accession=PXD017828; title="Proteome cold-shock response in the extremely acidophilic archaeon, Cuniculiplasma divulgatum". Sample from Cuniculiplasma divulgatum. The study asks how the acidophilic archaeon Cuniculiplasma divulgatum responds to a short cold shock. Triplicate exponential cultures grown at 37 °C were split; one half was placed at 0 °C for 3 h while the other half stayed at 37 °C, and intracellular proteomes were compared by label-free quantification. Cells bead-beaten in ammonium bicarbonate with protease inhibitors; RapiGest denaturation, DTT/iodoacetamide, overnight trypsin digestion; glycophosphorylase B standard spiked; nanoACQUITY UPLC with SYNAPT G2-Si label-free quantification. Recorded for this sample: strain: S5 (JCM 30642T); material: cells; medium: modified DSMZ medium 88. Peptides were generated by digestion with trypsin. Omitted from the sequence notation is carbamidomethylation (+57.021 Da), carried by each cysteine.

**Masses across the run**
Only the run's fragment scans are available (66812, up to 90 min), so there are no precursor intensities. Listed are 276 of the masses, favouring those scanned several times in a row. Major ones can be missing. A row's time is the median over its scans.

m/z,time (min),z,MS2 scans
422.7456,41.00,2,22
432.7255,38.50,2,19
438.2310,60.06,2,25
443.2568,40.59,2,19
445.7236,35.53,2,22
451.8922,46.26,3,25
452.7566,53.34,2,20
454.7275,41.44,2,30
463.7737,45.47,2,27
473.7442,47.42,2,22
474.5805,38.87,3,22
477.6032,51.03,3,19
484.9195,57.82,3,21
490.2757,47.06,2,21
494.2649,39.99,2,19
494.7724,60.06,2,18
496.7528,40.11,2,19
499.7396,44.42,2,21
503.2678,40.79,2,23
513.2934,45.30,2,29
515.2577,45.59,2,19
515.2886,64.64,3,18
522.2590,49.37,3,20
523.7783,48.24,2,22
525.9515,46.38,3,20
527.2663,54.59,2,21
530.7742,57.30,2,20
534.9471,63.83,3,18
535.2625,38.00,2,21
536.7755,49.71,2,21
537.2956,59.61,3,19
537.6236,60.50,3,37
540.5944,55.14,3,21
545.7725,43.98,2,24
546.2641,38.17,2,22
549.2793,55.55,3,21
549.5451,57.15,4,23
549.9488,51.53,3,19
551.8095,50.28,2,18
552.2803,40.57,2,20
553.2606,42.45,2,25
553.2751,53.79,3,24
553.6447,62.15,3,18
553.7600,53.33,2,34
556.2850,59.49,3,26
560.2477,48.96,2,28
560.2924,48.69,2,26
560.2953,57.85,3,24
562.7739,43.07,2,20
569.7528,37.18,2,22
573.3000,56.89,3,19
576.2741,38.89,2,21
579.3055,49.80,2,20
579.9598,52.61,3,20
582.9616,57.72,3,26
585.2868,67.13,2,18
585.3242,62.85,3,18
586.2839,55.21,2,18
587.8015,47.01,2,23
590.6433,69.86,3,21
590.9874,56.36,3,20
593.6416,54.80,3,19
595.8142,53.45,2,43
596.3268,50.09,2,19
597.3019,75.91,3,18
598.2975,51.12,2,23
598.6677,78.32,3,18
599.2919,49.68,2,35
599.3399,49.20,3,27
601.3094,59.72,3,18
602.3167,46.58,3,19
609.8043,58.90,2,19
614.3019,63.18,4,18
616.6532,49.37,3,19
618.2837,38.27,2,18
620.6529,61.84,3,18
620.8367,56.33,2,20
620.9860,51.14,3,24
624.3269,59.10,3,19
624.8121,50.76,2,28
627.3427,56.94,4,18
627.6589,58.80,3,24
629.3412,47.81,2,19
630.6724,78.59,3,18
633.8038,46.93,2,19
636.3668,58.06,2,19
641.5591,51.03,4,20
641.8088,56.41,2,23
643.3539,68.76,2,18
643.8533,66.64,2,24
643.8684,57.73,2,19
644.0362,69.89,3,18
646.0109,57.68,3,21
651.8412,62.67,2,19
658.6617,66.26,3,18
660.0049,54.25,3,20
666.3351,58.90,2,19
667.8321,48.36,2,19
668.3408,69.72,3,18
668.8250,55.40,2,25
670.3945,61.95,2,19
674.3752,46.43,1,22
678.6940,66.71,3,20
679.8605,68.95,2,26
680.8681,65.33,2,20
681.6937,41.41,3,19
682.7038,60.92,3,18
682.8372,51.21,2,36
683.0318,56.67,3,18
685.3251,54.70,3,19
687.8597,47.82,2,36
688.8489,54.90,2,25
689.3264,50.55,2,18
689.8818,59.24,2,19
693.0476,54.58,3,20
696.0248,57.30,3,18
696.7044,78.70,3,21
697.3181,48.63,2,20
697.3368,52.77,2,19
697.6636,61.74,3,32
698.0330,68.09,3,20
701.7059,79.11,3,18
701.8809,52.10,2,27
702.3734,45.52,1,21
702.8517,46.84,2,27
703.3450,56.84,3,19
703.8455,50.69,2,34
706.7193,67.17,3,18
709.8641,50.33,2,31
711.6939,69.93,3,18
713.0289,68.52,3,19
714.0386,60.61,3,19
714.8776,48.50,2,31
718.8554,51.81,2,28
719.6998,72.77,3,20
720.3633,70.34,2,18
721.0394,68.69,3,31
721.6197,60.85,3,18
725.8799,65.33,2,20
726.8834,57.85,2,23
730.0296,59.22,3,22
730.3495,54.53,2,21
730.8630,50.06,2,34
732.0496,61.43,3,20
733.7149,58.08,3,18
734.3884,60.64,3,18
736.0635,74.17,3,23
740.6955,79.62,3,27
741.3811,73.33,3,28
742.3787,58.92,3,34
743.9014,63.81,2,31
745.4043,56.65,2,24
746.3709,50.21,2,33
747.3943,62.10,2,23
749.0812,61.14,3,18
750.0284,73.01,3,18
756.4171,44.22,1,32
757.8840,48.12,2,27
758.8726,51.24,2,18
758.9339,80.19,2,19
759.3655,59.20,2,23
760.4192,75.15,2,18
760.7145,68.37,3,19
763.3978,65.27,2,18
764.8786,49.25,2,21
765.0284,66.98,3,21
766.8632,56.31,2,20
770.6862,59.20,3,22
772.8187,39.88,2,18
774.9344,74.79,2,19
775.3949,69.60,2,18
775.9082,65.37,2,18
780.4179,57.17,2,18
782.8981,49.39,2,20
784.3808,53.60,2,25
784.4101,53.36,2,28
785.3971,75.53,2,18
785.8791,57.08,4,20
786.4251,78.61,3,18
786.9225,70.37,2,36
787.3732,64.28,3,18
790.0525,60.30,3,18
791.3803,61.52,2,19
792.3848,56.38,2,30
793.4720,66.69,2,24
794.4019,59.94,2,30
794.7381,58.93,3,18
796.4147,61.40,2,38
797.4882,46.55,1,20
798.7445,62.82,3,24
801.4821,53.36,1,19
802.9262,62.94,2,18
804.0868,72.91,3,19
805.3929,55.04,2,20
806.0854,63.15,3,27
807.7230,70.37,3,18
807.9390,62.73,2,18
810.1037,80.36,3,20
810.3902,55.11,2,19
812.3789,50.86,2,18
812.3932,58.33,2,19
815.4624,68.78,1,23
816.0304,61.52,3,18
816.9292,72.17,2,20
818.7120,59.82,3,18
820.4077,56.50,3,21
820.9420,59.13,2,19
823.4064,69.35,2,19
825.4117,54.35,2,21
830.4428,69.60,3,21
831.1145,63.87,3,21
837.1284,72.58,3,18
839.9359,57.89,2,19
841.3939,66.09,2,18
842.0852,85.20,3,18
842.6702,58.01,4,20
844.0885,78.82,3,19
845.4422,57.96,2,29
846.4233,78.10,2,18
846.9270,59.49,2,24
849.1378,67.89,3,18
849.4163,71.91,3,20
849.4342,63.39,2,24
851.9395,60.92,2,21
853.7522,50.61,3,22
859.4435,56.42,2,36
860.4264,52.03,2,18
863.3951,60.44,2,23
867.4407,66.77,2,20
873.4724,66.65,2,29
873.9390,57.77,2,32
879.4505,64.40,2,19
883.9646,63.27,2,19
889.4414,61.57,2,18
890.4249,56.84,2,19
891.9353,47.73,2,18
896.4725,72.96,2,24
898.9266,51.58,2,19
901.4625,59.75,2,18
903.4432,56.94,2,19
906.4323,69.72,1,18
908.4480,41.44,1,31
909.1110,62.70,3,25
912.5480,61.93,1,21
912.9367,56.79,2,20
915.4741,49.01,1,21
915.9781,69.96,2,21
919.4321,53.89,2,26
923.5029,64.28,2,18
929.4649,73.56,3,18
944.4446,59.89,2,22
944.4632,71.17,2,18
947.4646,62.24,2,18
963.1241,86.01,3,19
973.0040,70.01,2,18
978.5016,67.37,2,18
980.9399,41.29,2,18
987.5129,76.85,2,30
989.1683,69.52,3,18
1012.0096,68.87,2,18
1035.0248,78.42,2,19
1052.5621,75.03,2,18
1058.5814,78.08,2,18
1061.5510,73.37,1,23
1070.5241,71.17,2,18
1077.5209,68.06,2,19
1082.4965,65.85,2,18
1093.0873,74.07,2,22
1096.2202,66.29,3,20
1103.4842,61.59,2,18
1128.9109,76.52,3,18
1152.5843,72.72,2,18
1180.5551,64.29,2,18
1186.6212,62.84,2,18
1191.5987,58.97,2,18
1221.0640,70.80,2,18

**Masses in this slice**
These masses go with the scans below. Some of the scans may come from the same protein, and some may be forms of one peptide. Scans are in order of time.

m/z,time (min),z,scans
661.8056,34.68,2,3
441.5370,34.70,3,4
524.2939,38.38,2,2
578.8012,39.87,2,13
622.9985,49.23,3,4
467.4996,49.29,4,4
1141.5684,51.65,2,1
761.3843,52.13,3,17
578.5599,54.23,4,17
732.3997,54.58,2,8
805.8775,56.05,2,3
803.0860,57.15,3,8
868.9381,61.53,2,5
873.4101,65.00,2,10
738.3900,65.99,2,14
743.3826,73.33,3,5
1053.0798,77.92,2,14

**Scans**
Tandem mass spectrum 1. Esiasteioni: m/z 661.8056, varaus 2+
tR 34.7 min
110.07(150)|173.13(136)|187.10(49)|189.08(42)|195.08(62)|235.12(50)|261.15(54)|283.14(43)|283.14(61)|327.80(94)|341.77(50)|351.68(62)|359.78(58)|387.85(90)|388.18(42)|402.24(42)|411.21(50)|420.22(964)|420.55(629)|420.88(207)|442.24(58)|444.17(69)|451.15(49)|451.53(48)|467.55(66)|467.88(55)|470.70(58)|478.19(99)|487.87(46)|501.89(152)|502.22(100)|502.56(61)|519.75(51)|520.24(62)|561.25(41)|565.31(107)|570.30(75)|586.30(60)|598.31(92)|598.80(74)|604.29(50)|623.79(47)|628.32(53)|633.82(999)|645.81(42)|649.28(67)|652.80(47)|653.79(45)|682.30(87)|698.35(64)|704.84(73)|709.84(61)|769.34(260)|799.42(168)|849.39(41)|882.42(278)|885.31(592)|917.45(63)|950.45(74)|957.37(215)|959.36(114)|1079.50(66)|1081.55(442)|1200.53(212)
Peak assignments: 502.22 y4-H2O+, 520.24 y4+, 561.25 b5+, 604.29 y10++, 649.28 y5+, 652.80 prec-H2O++, 849.39 y7+, 950.45 y8+, 1079.50 y9+
Match: DKETSIEETDR 90%
Protein: Glyceraldehyde-3-phosphate dehydrogenase (gap, A0A1N5SRL4)

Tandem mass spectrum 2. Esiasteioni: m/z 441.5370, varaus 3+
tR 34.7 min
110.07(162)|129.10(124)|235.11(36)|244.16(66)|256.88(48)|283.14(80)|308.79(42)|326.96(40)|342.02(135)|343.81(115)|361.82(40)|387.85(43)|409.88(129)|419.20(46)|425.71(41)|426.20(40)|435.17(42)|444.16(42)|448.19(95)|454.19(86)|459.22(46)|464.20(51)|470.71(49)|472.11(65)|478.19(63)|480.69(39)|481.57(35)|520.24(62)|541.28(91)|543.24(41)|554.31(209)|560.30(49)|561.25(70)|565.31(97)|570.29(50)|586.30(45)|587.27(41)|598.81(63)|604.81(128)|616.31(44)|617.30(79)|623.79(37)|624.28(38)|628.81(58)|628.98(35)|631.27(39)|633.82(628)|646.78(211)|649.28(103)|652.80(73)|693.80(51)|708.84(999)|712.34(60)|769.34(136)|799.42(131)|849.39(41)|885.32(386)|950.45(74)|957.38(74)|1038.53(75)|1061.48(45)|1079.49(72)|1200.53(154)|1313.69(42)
The same neutral mass as scan 1, at another charge and at about the same time. Recurring here: scan 1's b5+, y4+, y5+, y7+, y8+ and y9+.
Peak assignments: 520.24 y4+, 543.24 b5-H2O+, 561.25 b5+, 631.27 y5-H2O+, 649.28 y5+, 849.39 y7+, 950.45 y8+, 1061.48 y9-H2O+, 1079.49 y9+
Match: DKETSIEETDR 90%
Protein: Glyceraldehyde-3-phosphate dehydrogenase (gap, A0A1N5SRL4)

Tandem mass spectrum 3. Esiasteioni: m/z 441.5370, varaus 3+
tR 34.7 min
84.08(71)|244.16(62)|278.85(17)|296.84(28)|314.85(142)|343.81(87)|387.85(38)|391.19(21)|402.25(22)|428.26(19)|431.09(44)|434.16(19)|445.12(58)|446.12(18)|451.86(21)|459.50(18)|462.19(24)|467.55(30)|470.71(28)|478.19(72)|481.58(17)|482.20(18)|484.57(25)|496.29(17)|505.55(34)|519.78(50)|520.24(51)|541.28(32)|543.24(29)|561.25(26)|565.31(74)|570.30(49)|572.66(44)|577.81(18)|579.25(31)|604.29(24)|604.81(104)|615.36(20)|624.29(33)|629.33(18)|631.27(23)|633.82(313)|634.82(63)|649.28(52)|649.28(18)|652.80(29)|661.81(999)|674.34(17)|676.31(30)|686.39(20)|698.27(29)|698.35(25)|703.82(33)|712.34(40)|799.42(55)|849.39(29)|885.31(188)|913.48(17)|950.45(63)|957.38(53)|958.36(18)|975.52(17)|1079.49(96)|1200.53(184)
Same precursor as scan 2 and at about the same time. The peaks in common include that scan's b5+, y4+, y5+, y7+, y8+ and y9+.
Peak assignments: 391.19 y3+, 520.24 y4+, 543.24 b5-H2O+, 561.25 b5+, 604.29 y10++, 631.27 y5-H2O+, 649.28 y5+, 661.81 prec++, 674.34 b6+, 849.39 y7+, 950.45 y8+, 1079.49 y9+
Match: DKETSIEETDR 90%
Protein: Glyceraldehyde-3-phosphate dehydrogenase (gap, A0A1N5SRL4)

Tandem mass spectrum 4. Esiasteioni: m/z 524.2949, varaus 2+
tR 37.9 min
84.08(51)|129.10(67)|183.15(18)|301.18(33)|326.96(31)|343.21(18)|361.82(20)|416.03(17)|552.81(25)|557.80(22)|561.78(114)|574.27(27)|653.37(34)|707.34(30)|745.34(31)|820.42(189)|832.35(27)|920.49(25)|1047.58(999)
Peak assignments: 301.18 y3+, 707.34 y6+, 820.42 y7+, 1047.58 prec+
Match: KVLENYGPK 90%
Protein: Uncharacterized protein (CPM_1925, A0A1N5WU17)

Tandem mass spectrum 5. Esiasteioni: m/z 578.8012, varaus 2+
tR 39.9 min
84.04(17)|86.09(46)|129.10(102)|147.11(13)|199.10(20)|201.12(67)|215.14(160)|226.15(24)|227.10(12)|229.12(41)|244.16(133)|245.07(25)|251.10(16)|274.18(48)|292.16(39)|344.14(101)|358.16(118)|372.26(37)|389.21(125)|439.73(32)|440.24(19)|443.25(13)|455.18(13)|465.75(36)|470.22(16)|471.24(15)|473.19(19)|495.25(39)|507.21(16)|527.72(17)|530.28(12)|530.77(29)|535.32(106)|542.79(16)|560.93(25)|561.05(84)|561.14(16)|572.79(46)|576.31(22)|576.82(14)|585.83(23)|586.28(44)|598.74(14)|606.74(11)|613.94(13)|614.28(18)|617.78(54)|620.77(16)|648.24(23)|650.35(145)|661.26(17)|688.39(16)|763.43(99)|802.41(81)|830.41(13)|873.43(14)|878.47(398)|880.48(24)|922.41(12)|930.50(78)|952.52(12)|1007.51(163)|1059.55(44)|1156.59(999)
Peak assignments: 201.12 a2+, 229.12 b2+, 244.16 y2+, 358.16 b3+, 1156.59 prec+
Match: VEERDNAVPK 90%
Protein: Uncharacterized protein (CPM_1925, A0A1N5WU17)

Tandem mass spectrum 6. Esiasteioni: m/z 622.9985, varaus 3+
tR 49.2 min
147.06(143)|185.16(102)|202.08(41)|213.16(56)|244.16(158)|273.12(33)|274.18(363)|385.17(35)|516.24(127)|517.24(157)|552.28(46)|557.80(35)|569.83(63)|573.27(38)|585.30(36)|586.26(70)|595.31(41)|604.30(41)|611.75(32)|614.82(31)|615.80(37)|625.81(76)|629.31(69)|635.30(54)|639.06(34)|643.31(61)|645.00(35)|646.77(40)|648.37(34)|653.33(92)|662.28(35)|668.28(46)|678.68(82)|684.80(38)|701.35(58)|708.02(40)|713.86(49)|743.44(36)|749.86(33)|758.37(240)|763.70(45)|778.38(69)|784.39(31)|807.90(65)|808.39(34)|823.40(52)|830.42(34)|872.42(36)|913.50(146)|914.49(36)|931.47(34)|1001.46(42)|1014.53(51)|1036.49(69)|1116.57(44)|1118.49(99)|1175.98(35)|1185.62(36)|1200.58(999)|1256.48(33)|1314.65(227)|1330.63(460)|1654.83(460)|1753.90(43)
Peak assignments: 185.16 a2+, 213.16 b2+, 244.16 y2+, 552.28 y14+++, 713.86 y12++, 778.38 y13++, 872.42 b8+, 1654.83 y14+, 1753.90 y15+
Match: IVVEAACEHFKEPLPK 90%
Protein: Uncharacterized protein (CPM_1925, A0A1N5WU17)

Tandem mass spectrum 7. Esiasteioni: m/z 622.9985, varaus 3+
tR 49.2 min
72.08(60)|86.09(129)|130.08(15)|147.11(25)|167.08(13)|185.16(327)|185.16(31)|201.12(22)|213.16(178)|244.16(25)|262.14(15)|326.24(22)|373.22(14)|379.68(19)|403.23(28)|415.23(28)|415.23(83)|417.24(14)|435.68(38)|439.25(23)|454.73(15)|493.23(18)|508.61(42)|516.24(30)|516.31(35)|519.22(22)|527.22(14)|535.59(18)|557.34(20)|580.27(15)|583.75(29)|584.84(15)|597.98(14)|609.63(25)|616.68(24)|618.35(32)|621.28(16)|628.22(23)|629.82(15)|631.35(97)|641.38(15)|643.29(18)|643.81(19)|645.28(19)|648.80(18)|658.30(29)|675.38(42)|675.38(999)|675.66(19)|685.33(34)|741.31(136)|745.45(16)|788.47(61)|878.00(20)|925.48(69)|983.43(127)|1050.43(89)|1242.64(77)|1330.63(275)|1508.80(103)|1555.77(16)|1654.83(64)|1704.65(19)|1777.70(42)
Same precursor as scan 6 and at about the same time. The peaks in common include scan 6's b2+, y2+ and y14+.
Peak assignments: 72.08 immonium V, 86.09 immonium L/I, 130.08 y1-NH3+, 147.11 y1+, 185.16 a2+, 213.16 b2+, 244.16 y2+, 1555.77 y13+, 1654.83 y14+
Match: IVVEAACEHFKEPLPK 90%
Protein: Uncharacterized protein (CPM_1925, A0A1N5WU17)

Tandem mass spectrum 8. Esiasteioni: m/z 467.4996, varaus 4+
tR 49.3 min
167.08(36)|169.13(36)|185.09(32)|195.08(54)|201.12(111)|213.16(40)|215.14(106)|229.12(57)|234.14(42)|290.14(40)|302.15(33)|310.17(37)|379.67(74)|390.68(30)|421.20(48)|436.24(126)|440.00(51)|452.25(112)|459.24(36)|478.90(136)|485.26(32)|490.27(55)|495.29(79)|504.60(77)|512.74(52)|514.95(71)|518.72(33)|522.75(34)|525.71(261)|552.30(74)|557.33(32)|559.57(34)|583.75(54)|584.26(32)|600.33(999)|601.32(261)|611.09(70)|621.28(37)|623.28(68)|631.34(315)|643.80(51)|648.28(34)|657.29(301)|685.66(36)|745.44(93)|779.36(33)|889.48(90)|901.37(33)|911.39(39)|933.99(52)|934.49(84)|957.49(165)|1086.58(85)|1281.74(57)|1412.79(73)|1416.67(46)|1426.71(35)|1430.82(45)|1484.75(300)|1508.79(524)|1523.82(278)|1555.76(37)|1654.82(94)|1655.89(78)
Same neutral mass as scan 7, in a different charge state and at about the same time. Shared peaks include that scan's b2+, y13+ and y14+.
Peak assignments: 213.16 b2+, 933.99 prec++, 934.49 prec++ iso1, 1426.71 y12+, 1555.76 y13+, 1654.82 y14+
Match: IVVEAACEHFKEPLPK 60%; none of these 40%
Protein: Uncharacterized protein (CPM_1925, A0A1N5WU17), if the peptide is right

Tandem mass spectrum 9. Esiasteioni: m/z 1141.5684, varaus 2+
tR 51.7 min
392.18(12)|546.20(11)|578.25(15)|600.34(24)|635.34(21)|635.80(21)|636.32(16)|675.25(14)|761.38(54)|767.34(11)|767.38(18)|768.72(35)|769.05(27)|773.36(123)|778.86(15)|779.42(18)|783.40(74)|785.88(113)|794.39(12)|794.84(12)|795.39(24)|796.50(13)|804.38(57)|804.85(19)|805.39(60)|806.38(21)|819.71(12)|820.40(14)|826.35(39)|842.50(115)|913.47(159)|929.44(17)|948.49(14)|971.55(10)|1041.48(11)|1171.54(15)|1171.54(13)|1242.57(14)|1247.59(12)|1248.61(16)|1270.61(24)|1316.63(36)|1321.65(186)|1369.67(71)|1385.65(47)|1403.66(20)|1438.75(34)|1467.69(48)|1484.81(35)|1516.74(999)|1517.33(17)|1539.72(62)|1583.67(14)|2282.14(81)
Peak assignments: 635.80 b11++, 913.47 y8+, 1171.54 b10+, 1270.61 b11+, 1369.67 b12+, 2282.14 prec+
Match: YIQAVHQESDVVPENVDAIR 60%; none of these 40%
Protein: Glyceraldehyde-3-phosphate dehydrogenase (gap, A0A1N5SRL4), if the peptide is right

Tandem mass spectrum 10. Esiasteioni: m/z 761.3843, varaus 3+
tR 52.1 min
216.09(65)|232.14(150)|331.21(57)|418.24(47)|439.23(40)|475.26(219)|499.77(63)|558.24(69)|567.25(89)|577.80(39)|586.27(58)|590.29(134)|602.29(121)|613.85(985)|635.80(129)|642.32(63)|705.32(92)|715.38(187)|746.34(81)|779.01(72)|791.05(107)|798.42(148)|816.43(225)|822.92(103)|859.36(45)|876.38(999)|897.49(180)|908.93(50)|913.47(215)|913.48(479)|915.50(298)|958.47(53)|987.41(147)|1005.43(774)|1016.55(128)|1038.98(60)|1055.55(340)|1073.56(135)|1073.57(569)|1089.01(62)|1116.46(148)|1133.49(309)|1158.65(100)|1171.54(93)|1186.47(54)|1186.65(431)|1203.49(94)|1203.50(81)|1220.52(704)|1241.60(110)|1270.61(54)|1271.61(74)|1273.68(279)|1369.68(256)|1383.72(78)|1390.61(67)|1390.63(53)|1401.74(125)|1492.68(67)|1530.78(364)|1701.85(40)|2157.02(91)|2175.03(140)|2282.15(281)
Peak assignments: 586.27 b10++, 798.42 y7-H2O+, 816.43 y7+, 913.48 y8+, 1171.54 b10+, 1270.61 b11+, 1271.61 b11+ iso1, 1369.68 b12+, 2282.15 prec+
Match: YIQAVHQESDVVPENVDAIR 60%; none of these 40%
Protein: Glyceraldehyde-3-phosphate dehydrogenase (gap, A0A1N5SRL4), if the peptide is right

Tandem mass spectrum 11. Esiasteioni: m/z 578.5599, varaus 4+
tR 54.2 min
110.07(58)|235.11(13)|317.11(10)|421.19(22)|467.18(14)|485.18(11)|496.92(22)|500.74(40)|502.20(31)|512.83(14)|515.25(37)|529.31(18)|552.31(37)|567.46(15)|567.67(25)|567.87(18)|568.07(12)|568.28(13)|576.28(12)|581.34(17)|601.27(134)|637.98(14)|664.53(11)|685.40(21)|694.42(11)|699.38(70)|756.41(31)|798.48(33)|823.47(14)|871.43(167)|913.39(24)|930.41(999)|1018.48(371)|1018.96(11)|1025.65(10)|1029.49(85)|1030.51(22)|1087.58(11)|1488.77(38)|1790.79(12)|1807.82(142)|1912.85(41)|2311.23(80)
Peak assignments: 496.92 y14+++, 529.31 y5+, 552.31 b11-NH3++, 581.34 b6+, 694.42 b7+, 823.47 b8+, 1488.77 y14+, 2311.23 prec+
Match: KGPINAIEPSLGFPSHHGPDLK 60%; none of these 40%
Protein: Glyceraldehyde-3-phosphate dehydrogenase (gap, A0A1N5SRL4), if the peptide is right

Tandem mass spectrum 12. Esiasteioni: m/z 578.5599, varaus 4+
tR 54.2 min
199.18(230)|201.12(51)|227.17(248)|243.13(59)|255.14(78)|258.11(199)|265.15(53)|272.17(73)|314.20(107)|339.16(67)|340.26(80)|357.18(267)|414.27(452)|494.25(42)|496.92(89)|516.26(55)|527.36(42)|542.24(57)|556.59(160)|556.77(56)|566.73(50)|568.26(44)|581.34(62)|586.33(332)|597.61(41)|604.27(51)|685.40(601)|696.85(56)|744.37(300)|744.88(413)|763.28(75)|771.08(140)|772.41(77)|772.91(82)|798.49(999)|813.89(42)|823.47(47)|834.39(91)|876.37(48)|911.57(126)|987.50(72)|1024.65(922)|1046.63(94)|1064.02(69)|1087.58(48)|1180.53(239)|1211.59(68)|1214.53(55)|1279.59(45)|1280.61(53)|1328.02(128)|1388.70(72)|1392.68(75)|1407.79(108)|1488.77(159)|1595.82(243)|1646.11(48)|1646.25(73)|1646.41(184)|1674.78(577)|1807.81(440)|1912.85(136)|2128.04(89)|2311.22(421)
Peak assignments: 265.15 y5++, 494.25 y9++, 496.92 y14+++, 581.34 b6+, 744.88 y14++, 823.47 b8+, 987.50 y9+, 1488.77 y14+, 2311.22 prec+
Match: KGPINAIEPSLGFPSHHGPDLK 60%; none of these 40%
Protein: Glyceraldehyde-3-phosphate dehydrogenase (gap, A0A1N5SRL4), if the peptide is right

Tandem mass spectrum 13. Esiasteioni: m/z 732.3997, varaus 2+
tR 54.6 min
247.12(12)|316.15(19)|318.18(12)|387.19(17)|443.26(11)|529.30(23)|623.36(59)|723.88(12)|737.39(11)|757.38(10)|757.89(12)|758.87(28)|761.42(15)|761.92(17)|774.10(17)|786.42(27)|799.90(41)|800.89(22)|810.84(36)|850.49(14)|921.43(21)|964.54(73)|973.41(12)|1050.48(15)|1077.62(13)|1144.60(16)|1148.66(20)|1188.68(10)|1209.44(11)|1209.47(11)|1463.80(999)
Peak assignments: 387.19 b4+, 723.88 prec-NH3++, 850.49 y7+, 1077.62 y9+, 1463.80 prec+
Match: ADVTARHPDLIQK 40%; none of these 60%
Protein: Anaerobic magnesium-protoporphyrin IX monomethyl ester cyclase (CPM_1795, A0A1N5WIS9), if the peptide is right

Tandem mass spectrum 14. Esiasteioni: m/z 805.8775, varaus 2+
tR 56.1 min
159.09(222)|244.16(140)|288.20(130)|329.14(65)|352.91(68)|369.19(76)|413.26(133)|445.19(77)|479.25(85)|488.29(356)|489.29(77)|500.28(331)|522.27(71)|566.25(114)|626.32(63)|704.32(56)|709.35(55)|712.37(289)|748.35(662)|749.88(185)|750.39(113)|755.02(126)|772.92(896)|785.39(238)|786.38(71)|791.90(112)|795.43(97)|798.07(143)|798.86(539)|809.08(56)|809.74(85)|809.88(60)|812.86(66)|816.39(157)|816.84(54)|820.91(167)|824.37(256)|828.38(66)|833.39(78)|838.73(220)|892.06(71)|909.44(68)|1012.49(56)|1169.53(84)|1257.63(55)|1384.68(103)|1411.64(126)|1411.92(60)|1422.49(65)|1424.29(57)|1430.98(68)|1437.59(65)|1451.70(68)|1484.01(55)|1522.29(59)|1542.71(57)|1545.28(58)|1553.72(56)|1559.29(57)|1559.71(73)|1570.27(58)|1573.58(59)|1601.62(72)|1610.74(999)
Peak assignments: 329.14 b3+, 909.44 y8+, 1169.53 y10+, 1411.64 y12+, 1610.74 prec+
Match: AQEIMEAFQDDSVK 90%
Protein: LD-carboxypeptidase (CPM_1586, A0A1R4A8U1)

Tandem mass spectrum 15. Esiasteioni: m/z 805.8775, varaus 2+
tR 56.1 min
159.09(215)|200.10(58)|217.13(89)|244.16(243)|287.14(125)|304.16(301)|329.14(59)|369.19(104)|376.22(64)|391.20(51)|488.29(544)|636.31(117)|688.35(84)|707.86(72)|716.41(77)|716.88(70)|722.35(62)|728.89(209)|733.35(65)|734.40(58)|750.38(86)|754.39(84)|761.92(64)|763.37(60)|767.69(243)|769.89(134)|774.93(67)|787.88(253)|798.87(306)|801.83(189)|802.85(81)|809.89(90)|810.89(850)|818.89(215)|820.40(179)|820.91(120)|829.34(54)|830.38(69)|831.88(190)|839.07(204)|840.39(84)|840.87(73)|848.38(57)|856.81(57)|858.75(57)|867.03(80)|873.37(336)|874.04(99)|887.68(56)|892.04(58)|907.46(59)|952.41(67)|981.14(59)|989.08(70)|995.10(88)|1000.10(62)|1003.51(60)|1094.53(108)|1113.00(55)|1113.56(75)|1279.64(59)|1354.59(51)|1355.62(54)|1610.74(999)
Peak assignments: 200.10 b2+, 329.14 b3+, 820.40 y7-H2O+, 1610.74 prec+
Match: AQEIMEAFQDDSVK 60%; none of these 40%
Protein: LD-carboxypeptidase (CPM_1586, A0A1R4A8U1), if the peptide is right

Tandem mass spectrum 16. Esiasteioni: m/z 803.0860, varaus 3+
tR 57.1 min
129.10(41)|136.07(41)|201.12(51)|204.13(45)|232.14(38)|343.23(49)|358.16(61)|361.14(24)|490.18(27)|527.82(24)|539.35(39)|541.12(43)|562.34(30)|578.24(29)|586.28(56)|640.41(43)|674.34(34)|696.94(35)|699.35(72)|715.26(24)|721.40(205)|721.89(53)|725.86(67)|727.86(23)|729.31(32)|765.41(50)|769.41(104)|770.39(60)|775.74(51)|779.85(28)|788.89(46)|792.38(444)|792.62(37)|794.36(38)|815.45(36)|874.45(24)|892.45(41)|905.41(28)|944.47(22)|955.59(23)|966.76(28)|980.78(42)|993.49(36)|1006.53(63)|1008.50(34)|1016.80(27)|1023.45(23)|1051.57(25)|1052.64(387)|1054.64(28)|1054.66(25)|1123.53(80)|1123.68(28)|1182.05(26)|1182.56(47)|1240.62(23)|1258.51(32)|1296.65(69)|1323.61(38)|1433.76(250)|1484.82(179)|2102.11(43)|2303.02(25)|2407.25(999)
Peak assignments: 765.41 y12++
Match: EDYMILLAMFIRDRIEHNK 35%; none of these 65%

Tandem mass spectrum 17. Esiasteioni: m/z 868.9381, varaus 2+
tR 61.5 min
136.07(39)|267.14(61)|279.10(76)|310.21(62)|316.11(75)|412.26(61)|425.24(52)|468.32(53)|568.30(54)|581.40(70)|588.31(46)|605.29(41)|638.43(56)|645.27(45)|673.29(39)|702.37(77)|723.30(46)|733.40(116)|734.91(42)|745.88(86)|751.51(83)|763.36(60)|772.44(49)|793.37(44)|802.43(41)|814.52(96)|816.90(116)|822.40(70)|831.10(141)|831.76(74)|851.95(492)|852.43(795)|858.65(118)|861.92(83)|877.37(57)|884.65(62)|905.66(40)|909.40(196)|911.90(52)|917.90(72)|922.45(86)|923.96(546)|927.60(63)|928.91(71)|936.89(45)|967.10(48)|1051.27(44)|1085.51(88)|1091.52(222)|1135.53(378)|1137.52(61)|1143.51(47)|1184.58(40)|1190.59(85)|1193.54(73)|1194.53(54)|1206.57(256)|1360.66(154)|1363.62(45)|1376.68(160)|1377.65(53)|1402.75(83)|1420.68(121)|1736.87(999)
Peak assignments: 645.27 y6-NH3+, 763.36 y7+, 1363.62 y13+, 1736.87 prec+
Match: ILFAEDTAITSGDLDR 55%; none of these 45%
Protein: LD-carboxypeptidase (CPM_1586, A0A1R4A8U1), if the peptide is right

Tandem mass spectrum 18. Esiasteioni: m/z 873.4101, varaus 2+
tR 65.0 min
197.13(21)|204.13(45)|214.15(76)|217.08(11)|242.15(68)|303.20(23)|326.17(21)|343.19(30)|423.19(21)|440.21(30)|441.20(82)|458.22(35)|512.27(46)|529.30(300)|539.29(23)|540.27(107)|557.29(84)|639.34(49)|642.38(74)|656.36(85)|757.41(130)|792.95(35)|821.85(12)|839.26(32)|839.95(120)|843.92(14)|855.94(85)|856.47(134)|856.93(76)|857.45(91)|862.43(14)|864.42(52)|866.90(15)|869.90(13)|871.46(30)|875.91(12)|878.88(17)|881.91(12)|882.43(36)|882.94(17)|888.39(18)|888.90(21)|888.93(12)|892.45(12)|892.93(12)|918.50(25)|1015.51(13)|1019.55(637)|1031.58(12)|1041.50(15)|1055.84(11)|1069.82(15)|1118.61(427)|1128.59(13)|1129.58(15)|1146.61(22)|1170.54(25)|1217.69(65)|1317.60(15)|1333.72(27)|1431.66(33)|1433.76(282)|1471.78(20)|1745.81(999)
Peak assignments: 864.42 prec-H2O++, 892.45 y8+, 1170.54 y10+, 1317.60 y11+, 1431.66 y12+, 1745.81 prec+
Match: GTGVNFYDGMSDELLK 90%
Protein: Uncharacterized protein (CPM_1925, A0A1N5WU17)

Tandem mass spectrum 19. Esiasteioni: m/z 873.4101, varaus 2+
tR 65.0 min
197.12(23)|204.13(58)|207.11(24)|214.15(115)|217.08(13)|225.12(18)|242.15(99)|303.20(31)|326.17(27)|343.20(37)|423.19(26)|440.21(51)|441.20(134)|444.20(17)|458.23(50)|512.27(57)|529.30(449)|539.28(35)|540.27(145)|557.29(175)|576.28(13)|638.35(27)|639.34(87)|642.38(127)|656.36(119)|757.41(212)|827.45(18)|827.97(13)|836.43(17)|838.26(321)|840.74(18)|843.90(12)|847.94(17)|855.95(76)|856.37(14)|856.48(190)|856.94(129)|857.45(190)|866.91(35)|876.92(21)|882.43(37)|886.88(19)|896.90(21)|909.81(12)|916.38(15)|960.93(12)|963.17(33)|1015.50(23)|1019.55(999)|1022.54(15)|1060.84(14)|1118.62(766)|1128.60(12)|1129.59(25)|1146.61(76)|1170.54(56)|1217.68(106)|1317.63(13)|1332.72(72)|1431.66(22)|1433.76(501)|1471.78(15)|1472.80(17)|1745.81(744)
Same precursor as scan 18 and at about the same time. The peaks in common include scan 18's y10+, y11+ and y12+.
Peak assignments: 576.28 b6+, 1170.54 y10+, 1317.63 y11+, 1431.66 y12+, 1745.81 prec+
Match: GTGVNFYDGMSDELLK 60%; none of these 40%
Protein: Uncharacterized protein (CPM_1925, A0A1N5WU17), if the peptide is right

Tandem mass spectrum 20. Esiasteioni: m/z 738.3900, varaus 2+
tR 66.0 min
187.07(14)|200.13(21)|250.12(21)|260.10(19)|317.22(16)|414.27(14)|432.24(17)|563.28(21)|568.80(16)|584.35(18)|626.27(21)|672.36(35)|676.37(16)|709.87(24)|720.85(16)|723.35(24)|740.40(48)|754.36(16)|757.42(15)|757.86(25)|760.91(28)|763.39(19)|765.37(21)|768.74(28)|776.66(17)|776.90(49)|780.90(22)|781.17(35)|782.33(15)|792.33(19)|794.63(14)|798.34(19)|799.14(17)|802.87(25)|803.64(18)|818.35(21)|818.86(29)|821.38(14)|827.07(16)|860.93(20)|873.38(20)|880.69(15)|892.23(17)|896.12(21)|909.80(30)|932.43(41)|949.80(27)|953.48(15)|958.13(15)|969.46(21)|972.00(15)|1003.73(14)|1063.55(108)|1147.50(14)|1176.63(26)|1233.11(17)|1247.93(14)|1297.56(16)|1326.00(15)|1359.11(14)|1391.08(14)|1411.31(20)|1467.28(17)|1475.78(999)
Peak assignments: 317.22 y3+, 432.24 y4+, 563.28 y5+, 672.36 b7+, 676.37 y6+, 1063.55 y10+, 1176.63 y11+, 1475.78 prec+
Match: EGLISTAQLMDLGK 90%
Protein: Glyceraldehyde-3-phosphate dehydrogenase (gap, A0A1N5SRL4)

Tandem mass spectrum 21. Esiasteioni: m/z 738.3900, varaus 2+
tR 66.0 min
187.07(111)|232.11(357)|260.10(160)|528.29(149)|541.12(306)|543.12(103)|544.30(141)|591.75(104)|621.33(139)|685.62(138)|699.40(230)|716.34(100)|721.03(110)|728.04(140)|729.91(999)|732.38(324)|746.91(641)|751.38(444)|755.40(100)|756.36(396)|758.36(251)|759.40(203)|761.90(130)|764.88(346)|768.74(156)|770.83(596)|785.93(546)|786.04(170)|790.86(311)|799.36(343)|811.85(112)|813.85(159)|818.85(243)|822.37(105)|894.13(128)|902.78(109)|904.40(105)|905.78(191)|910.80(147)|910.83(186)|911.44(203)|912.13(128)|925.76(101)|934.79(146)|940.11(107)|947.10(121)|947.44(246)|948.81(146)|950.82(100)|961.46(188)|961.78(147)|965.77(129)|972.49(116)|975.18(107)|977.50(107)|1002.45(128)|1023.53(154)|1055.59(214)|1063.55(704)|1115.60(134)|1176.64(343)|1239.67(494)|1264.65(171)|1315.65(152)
Peak assignments: 187.07 b2+, 1063.55 y10+, 1176.64 y11+
Match: EGLISTAQLMDLGK 60%; none of these 40%
Protein: Glyceraldehyde-3-phosphate dehydrogenase (gap, A0A1N5SRL4), if the peptide is right

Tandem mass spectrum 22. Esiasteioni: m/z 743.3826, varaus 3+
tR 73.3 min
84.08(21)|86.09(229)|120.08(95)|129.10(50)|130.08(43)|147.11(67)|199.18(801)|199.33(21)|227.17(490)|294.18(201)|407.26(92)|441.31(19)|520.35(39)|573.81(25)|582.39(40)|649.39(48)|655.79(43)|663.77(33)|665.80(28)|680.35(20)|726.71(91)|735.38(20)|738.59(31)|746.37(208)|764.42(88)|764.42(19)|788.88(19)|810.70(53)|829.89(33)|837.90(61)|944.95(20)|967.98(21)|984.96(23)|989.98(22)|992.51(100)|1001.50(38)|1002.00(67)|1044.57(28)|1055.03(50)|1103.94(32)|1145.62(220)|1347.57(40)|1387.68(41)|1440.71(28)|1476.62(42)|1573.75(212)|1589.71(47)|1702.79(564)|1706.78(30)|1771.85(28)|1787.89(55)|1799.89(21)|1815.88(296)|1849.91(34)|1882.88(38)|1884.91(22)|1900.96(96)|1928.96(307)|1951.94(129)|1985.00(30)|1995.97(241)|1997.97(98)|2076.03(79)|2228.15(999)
Peak assignments: no ion series assigned
Match: not identified

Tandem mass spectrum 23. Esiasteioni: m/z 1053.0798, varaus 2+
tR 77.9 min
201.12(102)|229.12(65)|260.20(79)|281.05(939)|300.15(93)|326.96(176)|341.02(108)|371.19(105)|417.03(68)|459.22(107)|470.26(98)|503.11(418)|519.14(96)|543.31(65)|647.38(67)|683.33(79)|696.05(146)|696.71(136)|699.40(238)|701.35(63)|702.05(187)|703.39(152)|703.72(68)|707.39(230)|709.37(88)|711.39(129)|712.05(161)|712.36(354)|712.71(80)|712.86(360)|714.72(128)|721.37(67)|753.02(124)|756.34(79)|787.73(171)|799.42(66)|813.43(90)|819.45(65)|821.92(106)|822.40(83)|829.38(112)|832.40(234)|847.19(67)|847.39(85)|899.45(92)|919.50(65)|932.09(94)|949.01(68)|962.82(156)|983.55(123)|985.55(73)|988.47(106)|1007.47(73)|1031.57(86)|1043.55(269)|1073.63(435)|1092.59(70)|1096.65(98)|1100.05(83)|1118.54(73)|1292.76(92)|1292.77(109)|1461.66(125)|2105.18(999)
Peak assignments: no ion series assigned
Match: unidentified

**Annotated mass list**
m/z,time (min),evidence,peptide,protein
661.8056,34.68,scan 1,DKETSIEETDR,gap
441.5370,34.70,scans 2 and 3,DKETSIEETDR,gap
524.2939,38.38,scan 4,KVLENYGPK,Uncharacterized protein (A0A1N5WU17)
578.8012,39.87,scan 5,VEERDNAVPK,Uncharacterized protein (A0A1N5WU17)
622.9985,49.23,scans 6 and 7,IVVEAACEHFKEPLPK,Uncharacterized protein (A0A1N5WU17)
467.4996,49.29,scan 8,IVVEAACEHFKEPLPK (uncertain),"Uncharacterized protein (A0A1N5WU17), if the peptide is right"
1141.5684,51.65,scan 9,YIQAVHQESDVVPENVDAIR (uncertain),"gap, if the peptide is right"
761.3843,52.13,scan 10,YIQAVHQESDVVPENVDAIR (uncertain),"gap, if the peptide is right"
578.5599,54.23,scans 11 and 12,KGPINAIEPSLGFPSHHGPDLK (uncertain),"gap, if the peptide is right"
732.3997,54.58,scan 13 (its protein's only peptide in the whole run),ADVTARHPDLIQK (only a guess),"Anaerobic magnesium-protoporphyrin IX monomethyl ester cyclase (A0A1N5WIS9), if the peptide is right (rests on one peptide)"
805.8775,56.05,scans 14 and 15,AQEIMEAFQDDSVK,LD-carboxypeptidase (A0A1R4A8U1)
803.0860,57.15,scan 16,EDYMILLAMFIRDRIEHNK (only a guess),-
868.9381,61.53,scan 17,ILFAEDTAITSGDLDR (uncertain),"LD-carboxypeptidase (A0A1R4A8U1), if the peptide is right"
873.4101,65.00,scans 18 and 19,GTGVNFYDGMSDELLK,Uncharacterized protein (A0A1N5WU17)
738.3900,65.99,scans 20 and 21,EGLISTAQLMDLGK,gap
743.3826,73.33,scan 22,unknown,-
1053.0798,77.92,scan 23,unknown,-

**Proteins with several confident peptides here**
- Scans 1, 2, 3 and 20: 2 peptides of Glyceraldehyde-3-phosphate dehydrogenase (gap, A0A1N5SRL4). These scans cover residues 252-265 and 319-329 of its 337 residues. Scans 9, 10, 11, 12 and 21 may belong here too.
- Scans 4, 5, 6, 7 and 18: 4 peptides of Uncharacterized protein (CPM_1925, A0A1N5WU17). These scans cover residues 63-72, 97-128 and 212-220 of its 293 residues. Scans 8 and 19 may belong here too.